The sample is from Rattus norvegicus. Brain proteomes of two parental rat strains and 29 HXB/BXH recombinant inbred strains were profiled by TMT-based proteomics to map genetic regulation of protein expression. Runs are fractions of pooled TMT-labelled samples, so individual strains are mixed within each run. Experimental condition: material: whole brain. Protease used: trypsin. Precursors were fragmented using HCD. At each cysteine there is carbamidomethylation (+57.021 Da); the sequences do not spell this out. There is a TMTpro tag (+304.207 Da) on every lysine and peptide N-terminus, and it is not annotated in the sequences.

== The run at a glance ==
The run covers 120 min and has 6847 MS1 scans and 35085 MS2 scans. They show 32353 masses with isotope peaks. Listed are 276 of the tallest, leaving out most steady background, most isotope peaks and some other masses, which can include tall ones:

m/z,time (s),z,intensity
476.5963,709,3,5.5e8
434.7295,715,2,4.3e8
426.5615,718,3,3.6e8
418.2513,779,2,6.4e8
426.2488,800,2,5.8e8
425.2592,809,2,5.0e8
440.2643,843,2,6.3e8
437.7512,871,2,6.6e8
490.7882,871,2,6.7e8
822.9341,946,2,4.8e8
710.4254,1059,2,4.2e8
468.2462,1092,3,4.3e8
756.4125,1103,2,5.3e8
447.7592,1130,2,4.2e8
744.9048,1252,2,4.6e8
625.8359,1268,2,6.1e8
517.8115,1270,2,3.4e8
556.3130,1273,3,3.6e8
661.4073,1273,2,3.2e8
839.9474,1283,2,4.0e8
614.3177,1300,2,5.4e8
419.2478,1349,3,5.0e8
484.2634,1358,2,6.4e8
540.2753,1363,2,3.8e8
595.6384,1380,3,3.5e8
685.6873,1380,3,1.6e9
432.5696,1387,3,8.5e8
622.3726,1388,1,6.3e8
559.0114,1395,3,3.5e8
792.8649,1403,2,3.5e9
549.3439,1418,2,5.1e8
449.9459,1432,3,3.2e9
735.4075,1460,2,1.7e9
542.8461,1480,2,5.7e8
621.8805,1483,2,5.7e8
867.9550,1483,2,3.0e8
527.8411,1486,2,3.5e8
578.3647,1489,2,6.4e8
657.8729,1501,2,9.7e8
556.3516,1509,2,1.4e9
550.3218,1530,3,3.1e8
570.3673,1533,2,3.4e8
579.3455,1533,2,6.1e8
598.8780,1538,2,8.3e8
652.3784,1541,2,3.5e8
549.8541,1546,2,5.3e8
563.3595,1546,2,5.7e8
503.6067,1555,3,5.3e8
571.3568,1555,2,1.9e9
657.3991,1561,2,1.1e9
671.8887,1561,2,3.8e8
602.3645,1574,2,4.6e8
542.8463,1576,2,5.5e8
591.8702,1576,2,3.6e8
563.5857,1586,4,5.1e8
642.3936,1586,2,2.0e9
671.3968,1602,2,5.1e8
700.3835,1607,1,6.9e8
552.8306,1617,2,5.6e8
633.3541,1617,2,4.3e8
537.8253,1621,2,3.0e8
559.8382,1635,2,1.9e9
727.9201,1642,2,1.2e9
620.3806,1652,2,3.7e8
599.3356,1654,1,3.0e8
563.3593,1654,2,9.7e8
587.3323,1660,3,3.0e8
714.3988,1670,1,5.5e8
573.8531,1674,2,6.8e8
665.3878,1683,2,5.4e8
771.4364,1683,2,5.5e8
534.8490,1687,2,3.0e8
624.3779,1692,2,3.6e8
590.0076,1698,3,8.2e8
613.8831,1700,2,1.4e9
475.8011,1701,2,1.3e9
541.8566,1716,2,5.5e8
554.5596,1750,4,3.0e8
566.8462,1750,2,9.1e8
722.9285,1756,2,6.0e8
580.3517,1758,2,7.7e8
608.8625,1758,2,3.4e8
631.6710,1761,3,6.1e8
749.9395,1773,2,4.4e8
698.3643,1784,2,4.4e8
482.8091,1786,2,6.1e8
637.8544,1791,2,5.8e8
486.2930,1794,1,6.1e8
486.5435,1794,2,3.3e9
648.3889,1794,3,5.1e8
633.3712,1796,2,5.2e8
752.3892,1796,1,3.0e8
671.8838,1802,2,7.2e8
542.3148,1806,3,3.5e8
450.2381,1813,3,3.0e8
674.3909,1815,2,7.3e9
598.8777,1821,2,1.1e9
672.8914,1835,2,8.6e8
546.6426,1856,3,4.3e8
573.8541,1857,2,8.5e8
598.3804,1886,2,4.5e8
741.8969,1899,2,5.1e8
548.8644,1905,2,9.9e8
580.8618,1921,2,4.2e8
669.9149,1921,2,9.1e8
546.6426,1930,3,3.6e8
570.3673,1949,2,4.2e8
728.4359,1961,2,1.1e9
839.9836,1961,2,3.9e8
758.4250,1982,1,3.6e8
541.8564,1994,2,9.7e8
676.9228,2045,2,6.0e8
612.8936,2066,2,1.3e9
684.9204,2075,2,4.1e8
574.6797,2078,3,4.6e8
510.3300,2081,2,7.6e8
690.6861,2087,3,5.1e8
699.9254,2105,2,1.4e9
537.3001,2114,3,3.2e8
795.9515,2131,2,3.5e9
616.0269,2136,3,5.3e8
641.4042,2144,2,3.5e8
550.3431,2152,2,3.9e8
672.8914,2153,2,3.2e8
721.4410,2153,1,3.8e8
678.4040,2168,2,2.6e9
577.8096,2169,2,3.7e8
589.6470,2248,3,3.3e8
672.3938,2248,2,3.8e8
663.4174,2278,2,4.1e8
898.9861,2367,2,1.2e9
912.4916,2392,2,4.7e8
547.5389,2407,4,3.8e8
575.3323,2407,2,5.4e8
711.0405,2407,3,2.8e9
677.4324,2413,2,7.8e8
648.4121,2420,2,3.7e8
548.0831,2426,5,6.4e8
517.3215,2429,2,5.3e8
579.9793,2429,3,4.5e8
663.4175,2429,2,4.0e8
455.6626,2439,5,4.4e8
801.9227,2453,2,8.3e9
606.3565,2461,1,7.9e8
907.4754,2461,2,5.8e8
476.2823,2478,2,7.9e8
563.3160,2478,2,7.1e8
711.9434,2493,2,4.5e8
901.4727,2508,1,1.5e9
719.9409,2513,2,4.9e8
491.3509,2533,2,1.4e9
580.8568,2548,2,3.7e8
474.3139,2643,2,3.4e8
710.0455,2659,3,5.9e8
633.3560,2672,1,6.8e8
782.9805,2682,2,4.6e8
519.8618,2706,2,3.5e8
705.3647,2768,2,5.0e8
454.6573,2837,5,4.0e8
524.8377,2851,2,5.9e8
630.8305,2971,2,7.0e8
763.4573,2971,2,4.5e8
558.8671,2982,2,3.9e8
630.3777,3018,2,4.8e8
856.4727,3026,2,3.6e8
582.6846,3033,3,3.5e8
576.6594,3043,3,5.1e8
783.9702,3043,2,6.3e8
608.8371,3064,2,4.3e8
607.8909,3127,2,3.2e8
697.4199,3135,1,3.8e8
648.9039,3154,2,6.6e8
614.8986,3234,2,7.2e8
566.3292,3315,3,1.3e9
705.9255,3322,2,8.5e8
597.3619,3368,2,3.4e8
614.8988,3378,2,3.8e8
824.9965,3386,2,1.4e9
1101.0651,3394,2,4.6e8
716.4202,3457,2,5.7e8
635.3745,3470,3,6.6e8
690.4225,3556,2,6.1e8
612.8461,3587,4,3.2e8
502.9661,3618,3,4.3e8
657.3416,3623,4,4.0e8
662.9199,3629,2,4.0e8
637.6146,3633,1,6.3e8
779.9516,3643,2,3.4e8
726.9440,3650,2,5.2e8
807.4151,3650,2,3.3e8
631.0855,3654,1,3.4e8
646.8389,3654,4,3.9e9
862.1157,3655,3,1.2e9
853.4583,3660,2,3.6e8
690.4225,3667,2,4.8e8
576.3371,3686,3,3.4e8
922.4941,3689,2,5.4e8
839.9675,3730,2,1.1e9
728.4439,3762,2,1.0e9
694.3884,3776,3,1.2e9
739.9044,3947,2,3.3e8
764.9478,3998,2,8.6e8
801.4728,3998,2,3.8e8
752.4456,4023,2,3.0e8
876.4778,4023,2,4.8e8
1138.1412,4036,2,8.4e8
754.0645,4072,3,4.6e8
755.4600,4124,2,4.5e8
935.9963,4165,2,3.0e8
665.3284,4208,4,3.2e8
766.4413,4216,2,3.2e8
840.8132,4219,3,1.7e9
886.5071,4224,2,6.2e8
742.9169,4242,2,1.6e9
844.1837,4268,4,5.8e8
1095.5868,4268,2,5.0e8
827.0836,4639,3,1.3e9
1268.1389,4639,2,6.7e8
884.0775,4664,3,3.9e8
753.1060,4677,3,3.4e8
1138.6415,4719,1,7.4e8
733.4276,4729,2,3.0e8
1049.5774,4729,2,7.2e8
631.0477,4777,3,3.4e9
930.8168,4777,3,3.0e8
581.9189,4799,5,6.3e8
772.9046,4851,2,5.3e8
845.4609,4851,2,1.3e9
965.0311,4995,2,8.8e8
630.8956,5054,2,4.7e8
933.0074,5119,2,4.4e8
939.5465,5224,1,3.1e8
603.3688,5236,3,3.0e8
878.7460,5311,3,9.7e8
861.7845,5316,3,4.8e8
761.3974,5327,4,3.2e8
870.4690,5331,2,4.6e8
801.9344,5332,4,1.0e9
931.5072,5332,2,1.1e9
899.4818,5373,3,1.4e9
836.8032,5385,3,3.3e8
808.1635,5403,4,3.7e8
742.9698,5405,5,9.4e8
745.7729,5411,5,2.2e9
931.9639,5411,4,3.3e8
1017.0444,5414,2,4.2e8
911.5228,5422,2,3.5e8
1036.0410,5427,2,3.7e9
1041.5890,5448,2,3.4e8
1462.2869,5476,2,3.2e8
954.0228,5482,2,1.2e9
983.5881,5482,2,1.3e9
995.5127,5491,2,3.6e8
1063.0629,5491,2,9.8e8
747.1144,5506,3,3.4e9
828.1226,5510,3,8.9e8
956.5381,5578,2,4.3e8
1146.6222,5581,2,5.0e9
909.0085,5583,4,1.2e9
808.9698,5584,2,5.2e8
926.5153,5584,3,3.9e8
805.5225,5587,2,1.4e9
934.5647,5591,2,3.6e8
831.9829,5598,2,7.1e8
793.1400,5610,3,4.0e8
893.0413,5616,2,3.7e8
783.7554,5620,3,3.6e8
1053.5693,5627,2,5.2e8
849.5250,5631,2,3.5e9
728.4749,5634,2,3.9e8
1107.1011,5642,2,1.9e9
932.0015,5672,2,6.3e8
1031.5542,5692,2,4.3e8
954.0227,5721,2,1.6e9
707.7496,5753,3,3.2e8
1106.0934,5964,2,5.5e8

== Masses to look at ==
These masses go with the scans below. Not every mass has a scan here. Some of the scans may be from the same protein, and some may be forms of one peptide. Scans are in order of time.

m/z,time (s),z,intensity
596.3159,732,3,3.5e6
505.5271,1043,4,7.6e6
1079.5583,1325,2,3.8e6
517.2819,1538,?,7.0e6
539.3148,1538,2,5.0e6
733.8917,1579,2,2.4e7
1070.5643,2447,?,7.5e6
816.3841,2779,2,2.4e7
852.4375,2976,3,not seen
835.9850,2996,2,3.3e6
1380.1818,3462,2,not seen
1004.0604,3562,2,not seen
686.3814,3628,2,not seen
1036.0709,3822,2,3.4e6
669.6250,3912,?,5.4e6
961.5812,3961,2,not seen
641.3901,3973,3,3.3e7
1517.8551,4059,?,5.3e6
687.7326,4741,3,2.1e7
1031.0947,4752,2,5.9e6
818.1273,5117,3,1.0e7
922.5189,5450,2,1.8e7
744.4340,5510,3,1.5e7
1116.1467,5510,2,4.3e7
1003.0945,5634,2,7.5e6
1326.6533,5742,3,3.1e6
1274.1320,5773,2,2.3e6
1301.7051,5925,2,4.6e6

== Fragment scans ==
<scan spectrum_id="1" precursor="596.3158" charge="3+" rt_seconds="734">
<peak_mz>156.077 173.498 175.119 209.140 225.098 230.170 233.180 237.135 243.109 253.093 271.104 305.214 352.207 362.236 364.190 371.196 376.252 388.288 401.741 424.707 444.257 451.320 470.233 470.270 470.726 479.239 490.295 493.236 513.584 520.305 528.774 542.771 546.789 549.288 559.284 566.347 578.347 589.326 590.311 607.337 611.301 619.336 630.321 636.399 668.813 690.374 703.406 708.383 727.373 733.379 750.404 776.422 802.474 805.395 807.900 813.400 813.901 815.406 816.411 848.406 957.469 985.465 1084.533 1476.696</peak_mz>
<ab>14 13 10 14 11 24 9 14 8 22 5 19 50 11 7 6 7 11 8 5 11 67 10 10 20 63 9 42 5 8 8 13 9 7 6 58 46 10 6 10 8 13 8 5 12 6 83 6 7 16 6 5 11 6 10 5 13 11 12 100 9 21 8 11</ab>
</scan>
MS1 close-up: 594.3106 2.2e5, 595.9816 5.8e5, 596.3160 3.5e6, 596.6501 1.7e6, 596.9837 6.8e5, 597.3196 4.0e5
Ion assignments: 451.320 (y1 +K), 566.347 (y2 +D), 703.406 (y3 +H), 352.207 (y3++), 802.474 (y4 +V), 401.741 (y4++), 470.270 (y5++ +H), 362.236 (b1 +G), 490.295 (b2 +Q), 619.336 (b3 +E), 733.379 (b4 +N), 848.406 (b5 +D), 985.465 (b6 +H), 493.236 (b6++), 1084.533 (b7 +V), 542.771 (b7++), 611.301 (b8++ +H), 668.813 (b9++ +D), 957.469 (a6), 590.311 (parent-H2O+++), 209.140 (internal HV-CO), 225.098 (internal DH-CO), 237.135 (internal HV), 253.093 (internal DH), 305.214 (cleaved tag)
Peptide: GQENDHVHDK
Reliability: 99%
Other candidates: -
From: Peptidyl-prolyl cis-trans isomerase G (Ppig, O55035)

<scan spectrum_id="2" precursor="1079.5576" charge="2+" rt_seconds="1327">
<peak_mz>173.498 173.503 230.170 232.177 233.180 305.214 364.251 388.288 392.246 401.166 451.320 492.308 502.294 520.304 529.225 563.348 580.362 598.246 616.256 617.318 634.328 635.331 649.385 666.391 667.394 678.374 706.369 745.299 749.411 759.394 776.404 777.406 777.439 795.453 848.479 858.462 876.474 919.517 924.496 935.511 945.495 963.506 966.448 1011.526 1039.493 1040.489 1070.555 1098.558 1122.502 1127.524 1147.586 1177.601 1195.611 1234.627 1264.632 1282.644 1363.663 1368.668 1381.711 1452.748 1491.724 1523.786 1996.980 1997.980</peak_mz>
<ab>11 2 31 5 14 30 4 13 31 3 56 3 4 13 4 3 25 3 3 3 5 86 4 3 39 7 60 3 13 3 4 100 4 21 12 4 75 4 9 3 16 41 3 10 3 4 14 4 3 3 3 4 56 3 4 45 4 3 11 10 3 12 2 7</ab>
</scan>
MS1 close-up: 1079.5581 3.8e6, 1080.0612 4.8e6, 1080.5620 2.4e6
Ion assignments: 451.320 (y1 +K), 580.362 (y2 +E), 667.394 (y3 +S), 795.453 (y4 +Q), 924.496 (y5 +E), 1011.526 (y6 +S), 1098.558 (y7 +S), 1195.611 (y8 +P), 1282.644 (y9 +S), 1381.711 (y10 +V), 1452.748 (y11 +A), 1523.786 (y12 +A), 392.246 (b1 +S), 520.304 (b2 +Q), 635.331 (b3 +D), 706.369 (b4 +A), 777.406 (b5 +A), 876.474 (b6 +V), 963.506 (b7 +S), 1147.586 (b9 +PS), 1234.627 (b10 +S), 1363.663 (b11 +E), 1491.724 (b12 +Q), 649.385 (y3-H2O), 777.439 (y4-H2O), 1177.601 (y8-H2O), 1264.632 (y9-H2O), 502.294 (b2-H2O), 617.318 (b3-H2O), 759.394 (b5-H2O), 858.462 (b6-H2O), 945.495 (b7-H2O), 364.251 (a1), 492.308 (a2), 678.374 (a4), 749.411 (a5), 848.479 (a6), 935.511 (a7), 1070.555 (parent-H2O++), 401.166 (internal PSSE), 529.225 (internal PSSEQ), 616.256 (internal PSSEQS), 305.214 (cleaved tag)
Peptide: SQDAAVSPSSEQSEK
Reliability: 99%
Other candidates: -
From: Zc3hc1 protein (Zc3hc1, B2RYM6)

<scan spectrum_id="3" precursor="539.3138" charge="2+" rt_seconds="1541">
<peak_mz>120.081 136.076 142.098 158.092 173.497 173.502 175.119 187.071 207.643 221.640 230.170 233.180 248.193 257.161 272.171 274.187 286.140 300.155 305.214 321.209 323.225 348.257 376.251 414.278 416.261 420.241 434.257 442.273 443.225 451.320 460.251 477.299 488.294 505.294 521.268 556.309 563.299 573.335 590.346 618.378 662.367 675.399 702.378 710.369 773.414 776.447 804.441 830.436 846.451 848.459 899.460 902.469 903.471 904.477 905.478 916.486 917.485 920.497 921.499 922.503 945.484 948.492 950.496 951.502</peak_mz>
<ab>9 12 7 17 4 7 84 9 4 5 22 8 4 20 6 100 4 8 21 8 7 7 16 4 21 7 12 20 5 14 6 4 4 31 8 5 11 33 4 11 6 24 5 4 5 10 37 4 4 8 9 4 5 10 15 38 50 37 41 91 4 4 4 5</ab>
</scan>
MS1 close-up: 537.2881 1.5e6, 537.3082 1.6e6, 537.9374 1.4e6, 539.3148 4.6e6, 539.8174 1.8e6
Ion assignments: 175.119 (y1 +R), 274.187 (y2 +V), 460.251 (y4 +GE), 573.335 (y5 +L), 702.378 (y6 +E), 376.251 (b1 +A), 505.294 (b2 +E), 618.378 (b3 +L), 675.399 (b4 +G), 804.441 (b5 +E), 158.092 (y1-NH3), 257.161 (y2-NH3), 443.225 (y4-NH3), 556.309 (y5-NH3), 348.257 (a1), 477.299 (a2), 776.447 (a5), 286.140 (internal GEV), 300.155 (internal ELG), 305.214 (cleaved tag)
Peptide: AELGEVR
Reliability: 99%
Other candidates: -
From: Tyrosine-protein phosphatase non-receptor type 23 (Ptpn23, O88902)

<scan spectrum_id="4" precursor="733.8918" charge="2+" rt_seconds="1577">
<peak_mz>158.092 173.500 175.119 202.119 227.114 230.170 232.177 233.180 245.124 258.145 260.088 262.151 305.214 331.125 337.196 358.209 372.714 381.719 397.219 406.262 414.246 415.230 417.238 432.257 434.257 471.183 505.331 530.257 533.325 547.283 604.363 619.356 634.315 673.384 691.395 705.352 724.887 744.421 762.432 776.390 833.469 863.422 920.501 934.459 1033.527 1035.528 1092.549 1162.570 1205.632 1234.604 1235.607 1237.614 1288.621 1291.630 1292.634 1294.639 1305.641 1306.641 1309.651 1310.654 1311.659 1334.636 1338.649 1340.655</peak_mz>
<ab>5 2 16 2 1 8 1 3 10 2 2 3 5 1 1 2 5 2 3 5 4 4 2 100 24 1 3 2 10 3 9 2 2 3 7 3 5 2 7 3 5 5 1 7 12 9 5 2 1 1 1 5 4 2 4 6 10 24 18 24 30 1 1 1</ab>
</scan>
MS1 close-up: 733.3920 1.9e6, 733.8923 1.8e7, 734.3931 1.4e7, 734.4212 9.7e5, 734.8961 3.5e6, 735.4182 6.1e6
Ion assignments: 175.119 (y1 +R), 262.151 (y2 +S), 432.257 (y4 +GL), 547.283 (y5 +D), 634.315 (y6 +S), 705.352 (y7 +A), 776.390 (y8 +A), 863.422 (y9 +S), 934.459 (y10 +A), 1033.527 (y11 +V), 434.257 (b1 +E), 533.325 (b2 +V), 604.363 (b3 +A), 691.395 (b4 +S), 762.432 (b5 +A), 833.469 (b6 +A), 920.501 (b7 +S), 1035.528 (b8 +D), 1092.549 (b9 +G), 1205.632 (b10 +L), 158.092 (y1-NH3), 245.124 (y2-NH3), 358.209 (y3-NH3), 414.246 (y4-H2O), 415.230 (y4-NH3), 530.257 (y5-NH3), 673.384 (b4-H2O), 744.421 (b5-H2O), 406.262 (a1), 505.331 (a2), 724.887 (parent-H2O++), 258.145 (internal VAS), 260.088 (internal SDG), 331.125 (internal ASDG), 305.214 (cleaved tag)
Peptide: EVASAASDGLSR
Reliability: 99%
Other candidates: -
From: Pleckstrin homology domain containing O2 (Plekho2, D3Z9K4)

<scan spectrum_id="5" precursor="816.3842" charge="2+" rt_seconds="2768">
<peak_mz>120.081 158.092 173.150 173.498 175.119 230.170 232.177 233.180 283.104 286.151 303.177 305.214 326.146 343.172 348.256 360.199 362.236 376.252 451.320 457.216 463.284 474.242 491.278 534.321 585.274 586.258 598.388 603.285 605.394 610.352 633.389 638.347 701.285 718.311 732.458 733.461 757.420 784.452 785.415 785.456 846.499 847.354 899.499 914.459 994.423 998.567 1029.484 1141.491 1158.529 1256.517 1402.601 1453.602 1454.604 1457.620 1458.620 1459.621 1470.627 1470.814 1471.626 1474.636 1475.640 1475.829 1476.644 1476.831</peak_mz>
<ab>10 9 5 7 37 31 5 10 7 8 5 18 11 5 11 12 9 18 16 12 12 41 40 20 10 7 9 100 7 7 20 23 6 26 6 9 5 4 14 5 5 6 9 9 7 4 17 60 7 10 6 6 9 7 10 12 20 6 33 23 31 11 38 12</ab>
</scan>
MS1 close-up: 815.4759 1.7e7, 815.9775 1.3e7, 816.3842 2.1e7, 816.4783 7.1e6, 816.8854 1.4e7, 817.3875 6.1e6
Ion assignments: 175.119 (y1 +R), 303.177 (y2 +Q), 360.199 (y3 +G), 474.242 (y4 +N), 603.285 (y5 +E), 718.311 (y6 +D), 847.354 (y7 +E), 994.423 (y8 +F), 1141.491 (y9 +F), 1256.517 (y10 +D), 376.252 (b1 +A), 491.278 (b2 +D), 638.347 (b3 +F), 785.415 (b4 +F), 914.459 (b5 +E), 1029.484 (b6 +D), 1158.529 (b7 +E), 158.092 (y1-NH3), 286.151 (y2-NH3), 343.172 (y3-NH3), 457.216 (y4-NH3), 585.274 (y5-H2O), 586.258 (y5-NH3), 701.285 (y6-NH3), 348.256 (a1), 463.284 (a2), 610.352 (a3), 757.420 (a4), 120.081 (imm(F)), 305.214 (cleaved tag)
Peptide: ADFFEDENGQR
Reliability: 99%
Other candidates: -
From: Fatty acid CoA ligase Acsl3 (Acsl3, Q63151)
Another precursor seems to contribute: GTAVVNGEFK [z=2] - 451.320 (y1), 534.321 (b3), 598.388 (y2), 633.389 (b4), 732.458 (b5), 784.452 (y4), 846.499 (b6)

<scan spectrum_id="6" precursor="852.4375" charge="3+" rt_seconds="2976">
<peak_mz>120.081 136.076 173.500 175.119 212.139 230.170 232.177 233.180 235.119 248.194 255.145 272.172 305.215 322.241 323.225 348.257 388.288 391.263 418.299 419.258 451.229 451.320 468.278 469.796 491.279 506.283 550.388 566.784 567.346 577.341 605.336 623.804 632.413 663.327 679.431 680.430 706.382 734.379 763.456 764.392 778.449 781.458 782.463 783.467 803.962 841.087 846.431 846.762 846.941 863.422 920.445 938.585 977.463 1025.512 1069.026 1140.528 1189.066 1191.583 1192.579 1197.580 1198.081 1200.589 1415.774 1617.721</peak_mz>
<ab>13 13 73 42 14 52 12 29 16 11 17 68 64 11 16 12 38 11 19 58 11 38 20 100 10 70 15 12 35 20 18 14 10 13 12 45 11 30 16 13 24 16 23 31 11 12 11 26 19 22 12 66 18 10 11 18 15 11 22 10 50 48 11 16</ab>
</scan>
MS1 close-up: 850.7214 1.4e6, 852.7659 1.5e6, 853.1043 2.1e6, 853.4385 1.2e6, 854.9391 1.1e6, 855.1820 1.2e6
Ion assignments: 175.119 (y1 +R), 272.172 (y2 +P), 506.283 (y4 +PH), 938.585 (y5 +K), 469.796 (y5++), 1415.774 (y9), 846.941 (y12++ +GGY), 1069.026 (y15++ +WEE), 419.258 (b1 +N), 605.336 (b2 +W), 734.379 (b3 +E), 863.422 (b4 +E), 920.445 (b5 +G), 977.463 (b6 +G), 1140.528 (b7 +Y), 1617.721 (b11), 1025.512 (b12++ +K), 255.145 (y2-NH3), 391.263 (a1), 577.341 (a2), 706.382 (a3), 846.431 (parent-H2O+++), 846.762 (parent-NH3+++), 235.119 (internal PH), 120.081 (imm(F)), 136.076 (imm(Y)), 305.215 (cleaved tag)
Peptide: NWEEGGYFNTDKPHPR
Reliability: 99%
Other candidates: -
From: Fatty acid CoA ligase Acsl3 (Acsl3, Q63151)

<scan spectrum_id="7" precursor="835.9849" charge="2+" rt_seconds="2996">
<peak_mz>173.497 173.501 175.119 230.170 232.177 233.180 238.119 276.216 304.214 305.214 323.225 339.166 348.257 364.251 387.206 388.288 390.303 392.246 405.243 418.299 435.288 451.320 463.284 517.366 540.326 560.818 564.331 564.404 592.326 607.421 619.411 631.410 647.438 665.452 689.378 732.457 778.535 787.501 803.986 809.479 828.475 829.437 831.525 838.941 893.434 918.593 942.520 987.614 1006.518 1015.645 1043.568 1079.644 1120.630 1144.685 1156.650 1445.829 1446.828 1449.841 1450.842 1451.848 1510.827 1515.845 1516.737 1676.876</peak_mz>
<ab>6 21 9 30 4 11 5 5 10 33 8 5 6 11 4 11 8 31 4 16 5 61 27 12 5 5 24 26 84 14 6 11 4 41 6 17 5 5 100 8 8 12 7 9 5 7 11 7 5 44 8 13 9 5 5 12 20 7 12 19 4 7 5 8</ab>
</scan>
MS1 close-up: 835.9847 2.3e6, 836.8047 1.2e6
Ion assignments: 451.320 (y1 +K), 564.404 (y2 +L), 665.452 (y3 +T), 778.535 (y4 +I), 1079.644 (y7 +PM[Oxidation]G), 540.326 (y7++), 392.246 (b1 +S), 463.284 (b2 +A), 592.326 (b3 +E), 689.378 (b4 +P), 893.434 (b6 +M[Oxidation]G), 1006.518 (b7 +I), 647.438 (y3-H2O), 918.593 (y6-CH4SO), 1015.645 (y7-CH4SO), 1144.685 (y8-CH4SO), 829.437 (b6-CH4SO), 942.520 (b7-CH4SO), 1043.568 (b8-CH4SO), 1156.650 (b9-CH4SO), 364.251 (a1), 435.288 (a2), 564.331 (a3), 803.986 (parent-CH4SO++), 305.214 (cleaved tag)
Peptide: SAEPM[Oxidation]GITLK
Reliability: 99%
Other candidates: -
From: 55 kDa erythrocyte membrane protein (Mpp1, Q6F6B2)
Another precursor seems to contribute: LVNTVPSATAEPVDSDKR [z=3] - 175.119 (y1), 517.366 (b2), 607.421 (y2), 631.410 (b3), 732.457 (b4), 809.479 (y4), 831.525 (b5), 1120.630 (y7), 1676.876 (y13)

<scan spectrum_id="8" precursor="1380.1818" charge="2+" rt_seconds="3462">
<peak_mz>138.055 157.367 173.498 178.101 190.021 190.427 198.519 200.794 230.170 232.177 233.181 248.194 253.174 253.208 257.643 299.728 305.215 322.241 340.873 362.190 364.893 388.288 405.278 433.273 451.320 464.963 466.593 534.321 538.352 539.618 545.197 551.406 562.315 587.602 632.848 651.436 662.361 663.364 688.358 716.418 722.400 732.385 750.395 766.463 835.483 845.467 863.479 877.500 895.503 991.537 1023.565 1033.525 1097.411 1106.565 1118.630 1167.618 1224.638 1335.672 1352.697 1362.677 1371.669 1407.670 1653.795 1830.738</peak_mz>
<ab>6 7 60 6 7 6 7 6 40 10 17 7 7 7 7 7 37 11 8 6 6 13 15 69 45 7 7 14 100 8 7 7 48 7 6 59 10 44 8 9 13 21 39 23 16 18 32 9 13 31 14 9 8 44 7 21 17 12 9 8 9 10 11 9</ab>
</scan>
Ion assignments: 451.320 (y1 +K), 538.352 (y2 +S), 651.436 (y3 +I), 766.463 (y4 +D), 895.503 (y5 +E), 1023.565 (y6 +Q), 1167.618 (y8 +GS), 1224.638 (y9 +G), 1352.697 (y10 +Q), 1653.795 (y12 +WD), 433.273 (b1 +Q), 562.315 (b2 +E), 663.364 (b3 +T), 750.395 (b4 +S), 863.479 (b5 +L), 991.537 (b6 +Q), 1106.565 (b7 +D), 1407.670 (b9 +WD), 877.500 (y5-H2O), 1335.672 (y10-NH3), 732.385 (b4-H2O), 845.467 (b5-H2O), 405.278 (a1), 534.321 (a2), 722.400 (a4), 835.483 (a5), 1371.669 (parent-NH3++), 545.197 (internal QDWD), 305.215 (cleaved tag)
Peptide: QETSLQDWDQGGSQEDISK
Reliability: 99%
Other candidates: -
From: Isoform L of Band 4.1-like protein 1 (Epb41l1, Q9WTP0-2)

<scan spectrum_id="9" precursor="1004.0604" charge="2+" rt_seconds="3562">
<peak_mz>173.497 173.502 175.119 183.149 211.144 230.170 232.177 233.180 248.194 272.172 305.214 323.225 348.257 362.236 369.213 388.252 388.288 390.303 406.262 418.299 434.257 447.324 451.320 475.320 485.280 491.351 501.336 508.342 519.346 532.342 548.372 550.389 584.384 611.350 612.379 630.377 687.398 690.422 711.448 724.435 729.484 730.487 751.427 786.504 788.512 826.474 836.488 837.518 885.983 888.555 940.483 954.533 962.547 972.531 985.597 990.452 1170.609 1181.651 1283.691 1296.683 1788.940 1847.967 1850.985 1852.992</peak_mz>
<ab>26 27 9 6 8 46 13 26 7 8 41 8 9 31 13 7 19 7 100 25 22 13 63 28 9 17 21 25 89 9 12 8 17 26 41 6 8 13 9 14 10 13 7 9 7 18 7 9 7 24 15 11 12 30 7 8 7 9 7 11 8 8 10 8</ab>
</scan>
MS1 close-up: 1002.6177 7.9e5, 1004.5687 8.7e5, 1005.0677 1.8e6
Ion assignments: 451.320 (y1 +K), 611.350 (y2 +C), 724.435 (y3 +L), 837.518 (y4 +L), 1181.651 (y7 +QSE), 1296.683 (y8 +D), 362.236 (b1 +G), 475.320 (b2 +I), 612.379 (b3 +H), 711.448 (b4 +V), 826.474 (b5 +D), 954.533 (b6 +Q), 1170.609 (b8 +SE), 1283.691 (b9 +L), 447.324 (a2), 584.384 (a3), 305.214 (cleaved tag)
Peptide: GIHVDQSELLCK
Reliability: 99%
Other candidates: -
From: RAB guanine nucleotide exchange factor 1 (Rabgef1, A0A8I6ABA8)

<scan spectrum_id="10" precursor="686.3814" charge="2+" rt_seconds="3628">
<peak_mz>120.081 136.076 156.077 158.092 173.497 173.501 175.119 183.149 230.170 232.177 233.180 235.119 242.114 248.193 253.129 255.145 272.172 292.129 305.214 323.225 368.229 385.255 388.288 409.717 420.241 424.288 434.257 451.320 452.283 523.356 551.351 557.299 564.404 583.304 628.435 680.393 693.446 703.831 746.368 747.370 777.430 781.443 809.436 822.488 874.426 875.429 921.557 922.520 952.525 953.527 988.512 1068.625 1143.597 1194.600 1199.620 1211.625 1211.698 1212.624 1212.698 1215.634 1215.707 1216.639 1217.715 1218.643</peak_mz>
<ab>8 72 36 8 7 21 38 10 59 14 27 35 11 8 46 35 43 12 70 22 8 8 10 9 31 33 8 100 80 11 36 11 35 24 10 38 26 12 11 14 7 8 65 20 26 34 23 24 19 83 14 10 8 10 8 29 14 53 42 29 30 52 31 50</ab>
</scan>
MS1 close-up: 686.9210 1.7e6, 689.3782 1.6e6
Ion assignments: 175.119 (y1 +R), 272.172 (y2 +P), 385.255 (y3 +I), 952.525 (y7), 420.241 (b1 +D), 583.304 (b2 +Y), 746.368 (b3 +Y), 874.426 (b4 +Q), 158.092 (y1-NH3), 255.145 (y2-NH3), 368.229 (y3-NH3), 136.076 (imm(Y)), 305.214 (cleaved tag)
Peptide: DYYQIIPR
Reliability: 99%
Other candidates: -
From: Protein O-glucosyltransferase 1 (Poglut1, G3V9D0)

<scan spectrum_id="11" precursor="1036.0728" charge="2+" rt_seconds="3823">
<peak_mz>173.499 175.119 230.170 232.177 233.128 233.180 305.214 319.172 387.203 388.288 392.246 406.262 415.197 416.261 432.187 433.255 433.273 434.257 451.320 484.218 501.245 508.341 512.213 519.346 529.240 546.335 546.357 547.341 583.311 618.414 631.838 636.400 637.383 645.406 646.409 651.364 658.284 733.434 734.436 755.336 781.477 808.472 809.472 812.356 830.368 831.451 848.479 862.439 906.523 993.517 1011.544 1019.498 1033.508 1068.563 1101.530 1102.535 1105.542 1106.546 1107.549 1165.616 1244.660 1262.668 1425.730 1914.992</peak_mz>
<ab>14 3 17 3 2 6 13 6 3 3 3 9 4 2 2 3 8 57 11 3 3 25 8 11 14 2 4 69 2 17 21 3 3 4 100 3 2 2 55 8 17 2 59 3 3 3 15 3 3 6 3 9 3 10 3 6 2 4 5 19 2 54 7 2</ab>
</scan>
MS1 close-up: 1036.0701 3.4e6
Ion assignments: 451.320 (y1 +K), 508.341 (y2 +G), 637.383 (y3 +E), 734.436 (y4 +P), 848.479 (y5 +N), 1011.544 (y6 +Y), 1068.563 (y7 +G), 1165.616 (y8 +P), 583.311 (y8++), 1262.668 (y9 +P), 631.838 (y9++), 1425.730 (y10 +Y), 434.257 (b1 +E), 547.341 (b2 +L), 646.409 (b3 +V), 809.472 (b4 +Y), 906.523 (b5 +P), 831.451 (y5-NH3), 1244.660 (y9-H2O), 406.262 (a1), 519.346 (a2), 618.414 (a3), 781.477 (a4), 415.197 (internal YPPG), 432.187 (internal PGYN), 529.240 (internal PPGYN), 658.284 (internal PGYNPE), 305.214 (cleaved tag)
Peptide: ELVYPPGYNPEGK
Reliability: 99%
Other candidates: -
From: X-ray repair cross-complementing protein 6 (G22p1, Q8VIB1)

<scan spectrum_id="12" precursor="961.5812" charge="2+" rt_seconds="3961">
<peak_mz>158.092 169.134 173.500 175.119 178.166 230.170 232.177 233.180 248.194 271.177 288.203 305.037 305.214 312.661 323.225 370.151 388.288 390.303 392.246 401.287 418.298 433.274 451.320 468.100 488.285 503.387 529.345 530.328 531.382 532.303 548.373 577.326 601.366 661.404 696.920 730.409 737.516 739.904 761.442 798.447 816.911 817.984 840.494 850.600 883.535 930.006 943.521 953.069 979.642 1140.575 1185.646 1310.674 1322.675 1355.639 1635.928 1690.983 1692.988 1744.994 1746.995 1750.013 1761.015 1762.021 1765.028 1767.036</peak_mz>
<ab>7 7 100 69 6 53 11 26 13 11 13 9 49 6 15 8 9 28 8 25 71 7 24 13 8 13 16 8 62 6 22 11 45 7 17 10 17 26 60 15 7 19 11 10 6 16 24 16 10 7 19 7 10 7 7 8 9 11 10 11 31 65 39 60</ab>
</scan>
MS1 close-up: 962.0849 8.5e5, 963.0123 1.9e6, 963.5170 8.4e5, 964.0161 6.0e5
Ion assignments: 175.119 (y1 +R), 288.203 (y2 +L), 401.287 (y3 +L), 530.328 (y4 +E), 601.366 (y5 +A), 730.409 (y6 +E), 943.521 (y8 +VN), 1185.646 (y10 +LE), 737.516 (b1 +K), 850.600 (b2 +L), 979.642 (b3 +E), 661.404 (b6++ +VNE), 696.920 (b7++ +A), 761.442 (b8++ +E), 817.984 (b9++ +L), 158.092 (y1-NH3), 271.177 (y2-NH3), 953.069 (parent-NH3++), 305.214 (cleaved tag)
Peptide: KLEVNEAELLR
Reliability: 99%
Other candidates: -
From: Caveolae-associated protein 1 (Cavin1, P85125)

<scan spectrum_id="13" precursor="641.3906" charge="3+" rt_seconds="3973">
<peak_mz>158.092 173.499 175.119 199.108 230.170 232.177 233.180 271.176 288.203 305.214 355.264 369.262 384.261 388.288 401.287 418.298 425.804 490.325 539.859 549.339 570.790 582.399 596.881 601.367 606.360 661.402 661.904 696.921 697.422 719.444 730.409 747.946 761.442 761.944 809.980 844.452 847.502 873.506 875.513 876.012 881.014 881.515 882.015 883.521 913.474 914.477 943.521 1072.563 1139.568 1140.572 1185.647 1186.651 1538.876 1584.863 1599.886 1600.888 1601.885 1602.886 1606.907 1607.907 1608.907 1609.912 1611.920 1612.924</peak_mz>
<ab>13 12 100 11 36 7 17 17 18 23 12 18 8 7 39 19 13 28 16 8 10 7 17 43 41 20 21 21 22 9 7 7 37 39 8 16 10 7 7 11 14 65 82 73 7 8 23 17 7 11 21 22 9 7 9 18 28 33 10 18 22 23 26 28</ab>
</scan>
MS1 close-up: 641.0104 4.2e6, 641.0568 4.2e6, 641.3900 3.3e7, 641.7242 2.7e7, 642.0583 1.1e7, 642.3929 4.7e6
Same neutral mass as scan 12, at another charge and at about the same time. Recurring here: scan 12's b8++, y1, y2, y3, y5, y6, y8 and y10.
Ion assignments: 175.119 (y1 +R), 288.203 (y2 +L), 401.287 (y3 +L), 601.367 (y5 +AE), 730.409 (y6 +E), 844.452 (y7 +N), 943.521 (y8 +V), 1072.563 (y9 +E), 1185.647 (y10 +L), 369.262 (b1++ +K), 425.804 (b2++ +L), 490.325 (b3++ +E), 539.859 (b4++ +V), 596.881 (b5++ +N), 661.402 (b6++ +E), 696.921 (b7++ +A), 761.442 (b8++ +E), 158.092 (y1-NH3), 271.176 (y2-NH3), 384.261 (y3-NH3), 305.214 (cleaved tag), 661.904 (b6++ 13C), 697.422 (b7++ 13C), 761.944 (b8++ 13C), 1186.651 (y10 13C)
Peptide: KLEVNEAELLR
Reliability: 99%
Other candidates: -
From: Caveolae-associated protein 1 (Cavin1, P85125)

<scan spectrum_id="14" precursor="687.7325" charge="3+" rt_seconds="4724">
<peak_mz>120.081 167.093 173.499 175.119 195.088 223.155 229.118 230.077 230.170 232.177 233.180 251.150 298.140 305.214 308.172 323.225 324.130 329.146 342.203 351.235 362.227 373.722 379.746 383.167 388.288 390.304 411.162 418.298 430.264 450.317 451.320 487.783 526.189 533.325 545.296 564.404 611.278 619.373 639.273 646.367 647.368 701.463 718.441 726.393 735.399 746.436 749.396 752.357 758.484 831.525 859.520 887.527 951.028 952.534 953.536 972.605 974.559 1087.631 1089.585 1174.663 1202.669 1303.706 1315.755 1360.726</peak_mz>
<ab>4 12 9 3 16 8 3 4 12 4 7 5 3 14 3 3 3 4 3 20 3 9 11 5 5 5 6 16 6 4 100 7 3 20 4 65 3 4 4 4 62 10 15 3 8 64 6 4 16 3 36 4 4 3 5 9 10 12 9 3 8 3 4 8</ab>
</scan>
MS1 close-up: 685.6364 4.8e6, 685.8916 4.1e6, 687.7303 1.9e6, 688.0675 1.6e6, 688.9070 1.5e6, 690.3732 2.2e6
Ion assignments: 451.320 (y1 +K), 564.404 (y2 +I), 701.463 (y3 +H), 351.235 (y3++), 758.484 (y4 +G), 379.746 (y4++), 887.527 (y5 +E), 974.559 (y6 +S), 487.783 (y6++), 1089.585 (y7 +D), 545.296 (y7++), 1202.669 (y8 +L), 1315.755 (y9 +L), 418.298 (b1 +L), 533.325 (b2 +D), 647.368 (b3 +N), 746.436 (b4 +V), 859.520 (b5 +L), 972.605 (b6 +L), 1087.631 (b7 +D), 1174.663 (b8 +S), 1303.706 (b9 +E), 1360.726 (b10 +G), 749.396 (b11++ +H), 390.304 (a1), 619.373 (a3), 718.441 (a4), 831.525 (a5), 167.093 (internal GH-CO), 195.088 (internal GH), 223.155 (internal HI-CO), 229.118 (internal LD), 230.077 (internal DN), 251.150 (internal HI), 308.172 (internal GHI), 324.130 (internal EGH), 329.146 (internal DNV), 342.203 (internal LLD), 411.162 (internal SEGH), 305.214 (cleaved tag)
Peptide: LDNVLLDSEGHIK
Reliability: 99%
Other candidates: -
From: Protein kinase C iota type (Prkci, F1M7Y5)

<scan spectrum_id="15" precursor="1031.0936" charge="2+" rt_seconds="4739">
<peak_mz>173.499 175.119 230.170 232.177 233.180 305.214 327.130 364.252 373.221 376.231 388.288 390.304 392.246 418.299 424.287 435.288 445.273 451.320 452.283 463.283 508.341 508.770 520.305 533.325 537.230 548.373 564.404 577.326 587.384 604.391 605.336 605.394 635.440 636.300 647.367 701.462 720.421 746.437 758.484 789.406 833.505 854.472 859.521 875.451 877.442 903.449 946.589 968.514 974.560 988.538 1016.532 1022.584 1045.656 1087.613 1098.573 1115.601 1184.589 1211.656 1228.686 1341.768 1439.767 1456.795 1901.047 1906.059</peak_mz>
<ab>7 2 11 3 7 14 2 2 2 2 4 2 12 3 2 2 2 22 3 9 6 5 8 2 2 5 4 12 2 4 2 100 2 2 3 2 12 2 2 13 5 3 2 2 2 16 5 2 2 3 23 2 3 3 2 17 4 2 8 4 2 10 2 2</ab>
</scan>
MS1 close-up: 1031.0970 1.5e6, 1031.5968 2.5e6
The same neutral mass as scan 14, at another charge and at about the same time. Recurring here: that scan's b3, b4, b5, y1, y2, y3, y4 and y6.
Ion assignments: 451.320 (y1 +K), 564.404 (y2 +I), 701.462 (y3 +H), 758.484 (y4 +G), 974.560 (y6 +SE), 418.299 (b1 +L), 533.325 (b2 +D), 647.367 (b3 +N), 746.437 (b4 +V), 859.521 (b5 +L), 390.304 (a1), 1022.584 (parent-NH3++), 305.214 (cleaved tag)
Peptide: LDNVLLDSEGHIK
Reliability: 90%
Other candidates: -
From: Protein kinase C iota type (Prkci, F1M7Y5)

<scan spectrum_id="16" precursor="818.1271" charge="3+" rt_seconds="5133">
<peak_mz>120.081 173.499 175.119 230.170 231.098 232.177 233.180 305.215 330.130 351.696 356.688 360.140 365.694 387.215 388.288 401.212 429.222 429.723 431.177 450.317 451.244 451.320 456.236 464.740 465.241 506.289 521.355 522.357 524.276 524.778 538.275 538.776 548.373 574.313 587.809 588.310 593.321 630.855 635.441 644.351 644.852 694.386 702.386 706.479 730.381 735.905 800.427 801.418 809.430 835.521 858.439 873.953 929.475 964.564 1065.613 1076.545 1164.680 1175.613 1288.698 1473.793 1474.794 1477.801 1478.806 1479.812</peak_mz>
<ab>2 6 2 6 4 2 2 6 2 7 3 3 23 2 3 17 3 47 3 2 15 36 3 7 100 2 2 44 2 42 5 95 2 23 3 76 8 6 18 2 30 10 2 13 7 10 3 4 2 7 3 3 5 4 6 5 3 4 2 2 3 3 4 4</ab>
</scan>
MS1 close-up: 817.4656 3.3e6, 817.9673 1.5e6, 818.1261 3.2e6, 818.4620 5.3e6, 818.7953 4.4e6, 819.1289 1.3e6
Ion assignments: 451.320 (y1 +K), 522.357 (y2 +A), 635.441 (y3 +I), 706.479 (y4 +A), 835.521 (y5 +E), 964.564 (y6 +E), 1065.613 (y7 +T), 1164.680 (y8 +V), 506.289 (b2 +NS), 593.321 (b3 +S), 730.381 (b4 +H), 365.694 (b4++), 801.418 (b5 +A), 401.212 (b5++), 858.439 (b6 +G), 429.723 (b6++), 929.475 (b7 +A), 465.241 (b7++), 1076.545 (b8 +F), 538.776 (b8++), 1175.613 (b9 +V), 588.310 (b9++), 1288.698 (b10 +I), 644.852 (b10++), 694.386 (b11++ +V), 809.430 (b13++ +TE), 873.953 (b14++ +E), 356.688 (b4-H2O++), 456.236 (b7-H2O++), 735.905 (b12-H2O++), 800.427 (b13-H2O++), 702.386 (a4), 231.098 (internal TE), 330.130 (internal EEA), 360.140 (internal TEE), 431.177 (internal TEEA), 120.081 (imm(F)), 305.215 (cleaved tag)
Peptide: NSSHAGAFVIVTEEAIAK
Reliability: 99%
Other candidates: -
From: Alanine--tRNA ligase, cytoplasmic (Aars1, P50475)

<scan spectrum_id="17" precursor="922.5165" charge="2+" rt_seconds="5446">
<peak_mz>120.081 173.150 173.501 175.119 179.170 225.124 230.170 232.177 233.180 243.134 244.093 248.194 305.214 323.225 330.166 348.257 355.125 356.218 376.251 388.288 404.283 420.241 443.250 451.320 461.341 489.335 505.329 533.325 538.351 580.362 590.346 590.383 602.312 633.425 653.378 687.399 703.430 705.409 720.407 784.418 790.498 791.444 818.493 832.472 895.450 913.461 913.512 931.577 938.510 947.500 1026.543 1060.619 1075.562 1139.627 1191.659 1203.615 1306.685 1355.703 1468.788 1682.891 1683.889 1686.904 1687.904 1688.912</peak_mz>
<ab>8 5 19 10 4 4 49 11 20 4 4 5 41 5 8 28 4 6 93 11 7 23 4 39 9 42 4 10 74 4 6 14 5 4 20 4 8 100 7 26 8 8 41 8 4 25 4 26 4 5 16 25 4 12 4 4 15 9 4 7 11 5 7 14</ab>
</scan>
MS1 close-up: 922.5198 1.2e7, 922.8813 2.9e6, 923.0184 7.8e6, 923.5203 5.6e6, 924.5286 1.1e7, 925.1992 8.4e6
Ion assignments: 451.320 (y1 +K), 538.351 (y2 +S), 653.378 (y3 +D), 784.418 (y4 +M), 913.461 (y5 +E), 1026.543 (y6 +I), 1139.627 (y7 +I), 1355.703 (y9 +TD), 1468.788 (y10 +I), 376.251 (b1 +A), 489.335 (b2 +I), 590.383 (b3 +T), 705.409 (b4 +D), 818.493 (b5 +I), 931.577 (b6 +I), 1060.619 (b7 +E), 1191.659 (b8 +M), 1306.685 (b9 +D), 895.450 (y5-H2O), 687.399 (b4-H2O), 348.257 (a1), 461.341 (a2), 790.498 (a5), 913.512 (parent-H2O++), 225.124 (internal IE-H2O), 243.134 (internal IE), 330.166 (internal ITD), 356.218 (internal IIE), 443.250 (internal ITDI), 305.214 (cleaved tag)
Peptide: AITDIIEMDSK
Reliability: 99%
Other candidates: -
From: RAB guanine nucleotide exchange factor 1 (Rabgef1, A0A8I6ABA8)

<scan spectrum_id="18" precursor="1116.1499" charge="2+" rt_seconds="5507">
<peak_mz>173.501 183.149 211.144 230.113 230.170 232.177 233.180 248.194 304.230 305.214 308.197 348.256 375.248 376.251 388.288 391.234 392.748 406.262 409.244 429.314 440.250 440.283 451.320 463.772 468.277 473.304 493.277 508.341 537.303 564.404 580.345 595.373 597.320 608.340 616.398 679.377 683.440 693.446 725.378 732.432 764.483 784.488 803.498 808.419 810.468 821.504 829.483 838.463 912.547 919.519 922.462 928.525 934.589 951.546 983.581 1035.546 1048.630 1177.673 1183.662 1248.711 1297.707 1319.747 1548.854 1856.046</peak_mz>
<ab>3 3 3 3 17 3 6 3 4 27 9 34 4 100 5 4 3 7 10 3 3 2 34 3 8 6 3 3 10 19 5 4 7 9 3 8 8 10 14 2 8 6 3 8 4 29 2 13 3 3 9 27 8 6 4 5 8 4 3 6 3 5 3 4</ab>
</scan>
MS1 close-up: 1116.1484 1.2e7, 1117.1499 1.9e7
Ion assignments: 451.320 (y1 +K), 564.404 (y2 +L), 693.446 (y3 +E), 764.483 (y4 +A), 821.504 (y5 +G), 934.589 (y6 +I), 1048.630 (y7 +N), 1177.673 (y8 +E), 1248.711 (y9 +A), 1319.747 (y10 +A), 1548.854 (y12 +TQ), 1856.046 (y15 +PPL), 928.525 (y15++), 376.251 (b1 +A), 473.304 (b2 +P), 683.440 (b4 +PL), 784.488 (b5 +T), 912.547 (b6 +Q), 983.581 (b7 +A), 1183.662 (b9 +AE), 1297.707 (b10 +N), 803.498 (y5-H2O), 919.519 (y15-H2O++), 348.256 (a1), 183.149 (internal PL-CO), 211.144 (internal PL), 230.113 (internal TQ), 308.197 (internal PPL), 409.244 (internal PPLT), 440.250 (internal PLTQ), 537.303 (internal PPLTQ), 608.340 (internal PPLTQA), 305.214 (cleaved tag)
Peptide: APPLTQAAENIGAELK
Reliability: 99%
Other candidates: -
From: Proton-coupled zinc antiporter SLC30A9, mitochondrial (Slc30a9, A0A8I5ZUD8)

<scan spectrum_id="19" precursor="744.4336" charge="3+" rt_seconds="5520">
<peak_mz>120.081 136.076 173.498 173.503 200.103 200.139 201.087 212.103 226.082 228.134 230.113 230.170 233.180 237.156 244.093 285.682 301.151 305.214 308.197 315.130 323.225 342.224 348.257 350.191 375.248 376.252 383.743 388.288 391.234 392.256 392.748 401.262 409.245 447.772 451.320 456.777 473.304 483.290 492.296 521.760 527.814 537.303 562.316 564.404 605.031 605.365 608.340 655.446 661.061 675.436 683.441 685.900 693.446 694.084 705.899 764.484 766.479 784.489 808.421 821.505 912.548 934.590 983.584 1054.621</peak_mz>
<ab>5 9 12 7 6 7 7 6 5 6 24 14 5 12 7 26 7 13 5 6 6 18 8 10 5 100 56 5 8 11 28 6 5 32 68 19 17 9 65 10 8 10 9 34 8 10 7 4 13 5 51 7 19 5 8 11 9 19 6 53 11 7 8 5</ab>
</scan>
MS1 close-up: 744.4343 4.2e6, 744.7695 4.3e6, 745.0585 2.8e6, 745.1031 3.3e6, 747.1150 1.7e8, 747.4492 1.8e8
Same neutral mass as scan 18, at another charge and at about the same time. Recurring here: scan 18's b6, b7, y1, y2, y3, y4, y5 and y6.
Ion assignments: 451.320 (y1 +K), 564.404 (y2 +L), 693.446 (y3 +E), 764.484 (y4 +A), 821.505 (y5 +G), 934.590 (y6 +I), 376.252 (b1 +A), 473.304 (b2 +P), 683.441 (b4 +PL), 784.489 (b5 +T), 912.548 (b6 +Q), 983.584 (b7 +A), 1054.621 (b8 +A), 675.436 (y3-H2O), 766.479 (b5-H2O), 348.257 (a1), 655.446 (a4), 200.103 (internal QA), 200.139 (internal NI-CO), 201.087 (internal AE), 212.103 (internal TQ-H2O), 226.082 (internal EN-H2O), 228.134 (internal NI), 230.113 (internal TQ), 244.093 (internal EN), 301.151 (internal TQA), 308.197 (internal PPL), 315.130 (internal AEN), 409.245 (internal PPLT), 537.303 (internal PPLTQ), 608.340 (internal PPLTQA), 305.214 (cleaved tag)
Peptide: APPLTQAAENIGAELK
Reliability: 99%
Other candidates: -
From: Proton-coupled zinc antiporter SLC30A9, mitochondrial (Slc30a9, A0A8I5ZUD8)

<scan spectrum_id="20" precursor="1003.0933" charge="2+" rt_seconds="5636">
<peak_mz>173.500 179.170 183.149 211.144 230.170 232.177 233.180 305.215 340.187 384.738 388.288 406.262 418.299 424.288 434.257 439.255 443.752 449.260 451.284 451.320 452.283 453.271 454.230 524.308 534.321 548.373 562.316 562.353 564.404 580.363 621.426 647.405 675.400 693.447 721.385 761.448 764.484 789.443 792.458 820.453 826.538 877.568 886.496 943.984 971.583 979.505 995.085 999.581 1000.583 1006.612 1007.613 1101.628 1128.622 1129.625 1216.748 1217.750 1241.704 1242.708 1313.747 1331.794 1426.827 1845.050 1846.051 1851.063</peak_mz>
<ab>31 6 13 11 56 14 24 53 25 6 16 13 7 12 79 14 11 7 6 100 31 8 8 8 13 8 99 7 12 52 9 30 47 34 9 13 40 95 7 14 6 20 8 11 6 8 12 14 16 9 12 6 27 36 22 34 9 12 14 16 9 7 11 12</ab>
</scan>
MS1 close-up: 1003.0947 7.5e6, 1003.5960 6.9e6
Ion assignments: 451.320 (y1 +K), 580.363 (y2 +E), 693.447 (y3 +L), 764.484 (y4 +A), 877.568 (y5 +I), 1006.612 (y6 +E), 1216.748 (y8 +PL), 434.257 (b1 +E), 562.316 (b2 +Q), 675.400 (b3 +I), 789.443 (b4 +N), 886.496 (b5 +P), 999.581 (b6 +L), 1128.622 (b7 +E), 1241.704 (b8 +I), 562.353 (y2-H2O), 406.262 (a1), 534.321 (a2), 647.405 (a3), 761.448 (a4), 971.583 (a6), 183.149 (internal PL-CO), 211.144 (internal PL), 340.187 (internal PLE), 453.271 (internal PLEI), 454.230 (internal NPLE), 524.308 (internal PLEIA), 305.215 (cleaved tag), 1000.583 (b6 13C), 1129.625 (b7 13C), 1217.750 (y8 13C), 1242.708 (b8 13C)
Peptide: EQINPLEIALEK
Reliability: 99%
Other candidates: -
From: DNA repair protein RAD50 (Rad50, Q9JIL8)

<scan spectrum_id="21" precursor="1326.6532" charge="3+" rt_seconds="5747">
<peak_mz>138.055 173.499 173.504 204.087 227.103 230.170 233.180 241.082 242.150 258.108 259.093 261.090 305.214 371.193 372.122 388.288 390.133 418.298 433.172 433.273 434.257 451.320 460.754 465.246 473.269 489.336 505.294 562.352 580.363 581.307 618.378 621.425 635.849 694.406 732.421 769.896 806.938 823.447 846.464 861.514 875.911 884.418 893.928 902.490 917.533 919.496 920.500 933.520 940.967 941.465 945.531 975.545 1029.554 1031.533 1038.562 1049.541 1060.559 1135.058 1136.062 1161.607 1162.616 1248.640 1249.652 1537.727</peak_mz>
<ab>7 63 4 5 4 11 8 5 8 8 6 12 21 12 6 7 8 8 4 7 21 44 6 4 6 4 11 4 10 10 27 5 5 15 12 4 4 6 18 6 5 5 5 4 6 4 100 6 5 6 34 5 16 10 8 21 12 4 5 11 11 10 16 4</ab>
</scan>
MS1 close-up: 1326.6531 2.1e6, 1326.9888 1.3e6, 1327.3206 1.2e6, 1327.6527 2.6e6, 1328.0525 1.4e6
Ion assignments: 451.320 (y1 +K), 580.363 (y2 +E), 694.406 (y3 +N), 823.447 (y4 +E), 920.500 (y5 +P), 460.754 (y5++), 1049.541 (y6 +E), 1249.652 (y8 +SL), 434.257 (b1 +E), 505.294 (b2 +A), 618.378 (b3 +I), 732.421 (b4 +N), 846.464 (b5 +N), 945.531 (b6 +V), 1060.559 (b7 +D), 1161.607 (b8 +T), 1248.640 (b9 +S), 1537.727 (b12 +SSD), 562.352 (y2-H2O), 902.490 (y5-H2O), 1031.533 (y6-H2O), 917.533 (a6), 227.103 (internal EP), 241.082 (internal EE-H2O), 242.150 (internal LQ), 258.108 (internal QE), 259.093 (internal EE), 261.090 (internal EM), 371.193 (internal LQE), 372.122 (internal EME-H2O), 390.133 (internal EME), 305.214 (cleaved tag), 1162.616 (b8 13C)
Peptide: EAINNVDTSSSDFTILQEMEEASLEPENEK
Reliability: 99%
Other candidates: -
From: Scaffold attachment factor B1 (Safb, O88453)

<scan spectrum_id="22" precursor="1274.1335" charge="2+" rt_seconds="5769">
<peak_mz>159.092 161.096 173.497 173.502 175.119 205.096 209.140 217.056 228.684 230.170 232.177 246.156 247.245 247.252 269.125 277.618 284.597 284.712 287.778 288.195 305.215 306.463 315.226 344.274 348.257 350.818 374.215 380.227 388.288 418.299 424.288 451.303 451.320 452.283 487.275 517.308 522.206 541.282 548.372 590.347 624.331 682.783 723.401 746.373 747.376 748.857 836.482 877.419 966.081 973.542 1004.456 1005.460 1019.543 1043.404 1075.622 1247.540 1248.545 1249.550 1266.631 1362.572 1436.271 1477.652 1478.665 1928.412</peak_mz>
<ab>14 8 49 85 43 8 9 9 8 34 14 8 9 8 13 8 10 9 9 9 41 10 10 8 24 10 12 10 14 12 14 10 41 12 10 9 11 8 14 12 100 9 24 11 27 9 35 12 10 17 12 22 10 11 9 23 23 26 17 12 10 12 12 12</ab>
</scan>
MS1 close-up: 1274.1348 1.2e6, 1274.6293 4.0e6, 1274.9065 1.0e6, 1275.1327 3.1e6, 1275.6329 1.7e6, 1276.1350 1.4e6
Ion assignments: 175.119 (y1 +R), 246.156 (y2 +A), 374.215 (y3 +Q), 746.373 (y5 +WW), 1004.456 (y7 +EE), 1247.540 (y10 +AGD), 1362.572 (y11 +D), 452.283 (b1 +F), 624.331 (b3 +GD), 723.401 (b4 +V), 836.482 (b5 +L), 973.542 (b6 +H), 424.288 (a1), 159.092 (imm(W)), 305.215 (cleaved tag), 1248.545 (y10 13C), 1249.550 (y10 13C2)
Peptide: FGDVLHVIDAGDEEWWQAR
Reliability: 99%
Other candidates: -
From: Disks large homolog 4 (Dlg4, P31016)

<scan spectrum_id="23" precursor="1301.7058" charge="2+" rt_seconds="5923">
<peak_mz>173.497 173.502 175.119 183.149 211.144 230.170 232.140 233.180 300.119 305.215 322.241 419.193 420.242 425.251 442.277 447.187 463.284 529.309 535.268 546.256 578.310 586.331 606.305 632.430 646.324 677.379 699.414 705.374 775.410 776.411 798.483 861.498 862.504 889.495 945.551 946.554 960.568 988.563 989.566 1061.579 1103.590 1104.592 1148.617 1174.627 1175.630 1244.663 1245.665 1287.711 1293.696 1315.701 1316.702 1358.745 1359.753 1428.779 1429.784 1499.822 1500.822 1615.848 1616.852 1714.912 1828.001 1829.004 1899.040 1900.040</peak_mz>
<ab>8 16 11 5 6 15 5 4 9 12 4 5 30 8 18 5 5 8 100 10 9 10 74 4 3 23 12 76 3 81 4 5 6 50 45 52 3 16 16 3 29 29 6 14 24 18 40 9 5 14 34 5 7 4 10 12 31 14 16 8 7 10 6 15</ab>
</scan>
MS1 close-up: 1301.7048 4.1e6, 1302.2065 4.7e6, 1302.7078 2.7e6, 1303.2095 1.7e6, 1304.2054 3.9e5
Ion assignments: 175.119 (y1 +R), 232.140 (y2 +G), 442.277 (y4 +PI), 529.309 (y5 +S), 586.331 (y6 +G), 699.414 (y7 +L), 798.483 (y8 +V), 945.551 (y9 +F), 1244.663 (y12 +PSD), 1315.701 (y13 +A), 1428.779 (y14 +I), 1499.822 (y15 +A), 420.242 (b1 +D), 535.268 (b2 +D), 606.305 (b3 +A), 705.374 (b4 +V), 776.411 (b5 +A), 889.495 (b6 +L), 988.563 (b7 +V), 1103.590 (b8 +D), 1174.627 (b9 +A), 1287.711 (b10 +I), 1358.745 (b11 +A), 425.251 (y4-NH3), 578.310 (a3), 677.379 (a4), 861.498 (a6), 960.568 (a7), 183.149 (internal PI-CO), 211.144 (internal PI), 300.119 (internal PSD), 447.187 (internal PSDF), 546.256 (internal PSDFV), 305.215 (cleaved tag), 946.554 (y9 13C), 989.566 (b7 13C), 1104.592 (b8 13C), 1359.753 (b11 13C)
Peptide: DDAVALVDAIAPSDFVLGSPIGR
Reliability: 99%
Other candidates: -
From: Peroxisomal acyl-coenzyme A oxidase 3 (Acox3, Q63448)

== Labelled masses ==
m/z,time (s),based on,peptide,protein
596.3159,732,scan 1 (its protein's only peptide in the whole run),GQENDHVHDK,Ppig (rests on one peptide)
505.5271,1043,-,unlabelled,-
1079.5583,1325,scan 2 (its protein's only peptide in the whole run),SQDAAVSPSSEQSEK,Zc3hc1 (rests on one peptide)
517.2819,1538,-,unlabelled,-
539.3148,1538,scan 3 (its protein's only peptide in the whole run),AELGEVR,Ptpn23 (rests on one peptide)
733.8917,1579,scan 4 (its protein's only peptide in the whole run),EVASAASDGLSR,Plekho2 (rests on one peptide)
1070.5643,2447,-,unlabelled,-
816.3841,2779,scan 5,ADFFEDENGQR,Acsl3
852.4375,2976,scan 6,NWEEGGYFNTDKPHPR,Acsl3
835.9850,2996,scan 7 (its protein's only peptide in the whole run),SAEPM[Oxidation]GITLK,Mpp1 (rests on one peptide)
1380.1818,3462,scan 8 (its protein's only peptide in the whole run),QETSLQDWDQGGSQEDISK,Epb41l1 (rests on one peptide)
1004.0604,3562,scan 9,GIHVDQSELLCK,Rabgef1
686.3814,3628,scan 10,DYYQIIPR,Poglut1
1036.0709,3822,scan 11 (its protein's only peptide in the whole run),ELVYPPGYNPEGK,G22p1 (rests on one peptide)
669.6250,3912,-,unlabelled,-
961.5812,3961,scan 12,KLEVNEAELLR,Cavin1
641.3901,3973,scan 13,KLEVNEAELLR,Cavin1
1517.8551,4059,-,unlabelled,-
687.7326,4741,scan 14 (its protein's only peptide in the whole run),LDNVLLDSEGHIK,Prkci (rests on one peptide)
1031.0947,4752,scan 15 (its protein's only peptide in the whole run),LDNVLLDSEGHIK,Prkci (rests on one peptide)
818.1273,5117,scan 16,NSSHAGAFVIVTEEAIAK,Aars1
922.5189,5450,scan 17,AITDIIEMDSK,Rabgef1
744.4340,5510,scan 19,APPLTQAAENIGAELK,Slc30a9
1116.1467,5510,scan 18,APPLTQAAENIGAELK,Slc30a9
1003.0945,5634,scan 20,EQINPLEIALEK,Rad50
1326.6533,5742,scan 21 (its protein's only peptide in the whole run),EAINNVDTSSSDFTILQEMEEASLEPENEK,Safb (rests on one peptide)
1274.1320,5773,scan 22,FGDVLHVIDAGDEEWWQAR,Dlg4
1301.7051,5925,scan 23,DDAVALVDAIAPSDFVLGSPIGR,Acox3

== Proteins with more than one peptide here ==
- Scans 5 and 6: 2 peptides of Fatty acid CoA ligase Acsl3 (Acsl3, Q63151). These scans cover residues 510-525 and 548-558 of its 720 residues.
- Scans 9 and 17: 2 peptides of RAB guanine nucleotide exchange factor 1 (Rabgef1, A0A8I6ABA8). These scans cover residues 33-44 and 295-305 of its 515 residues.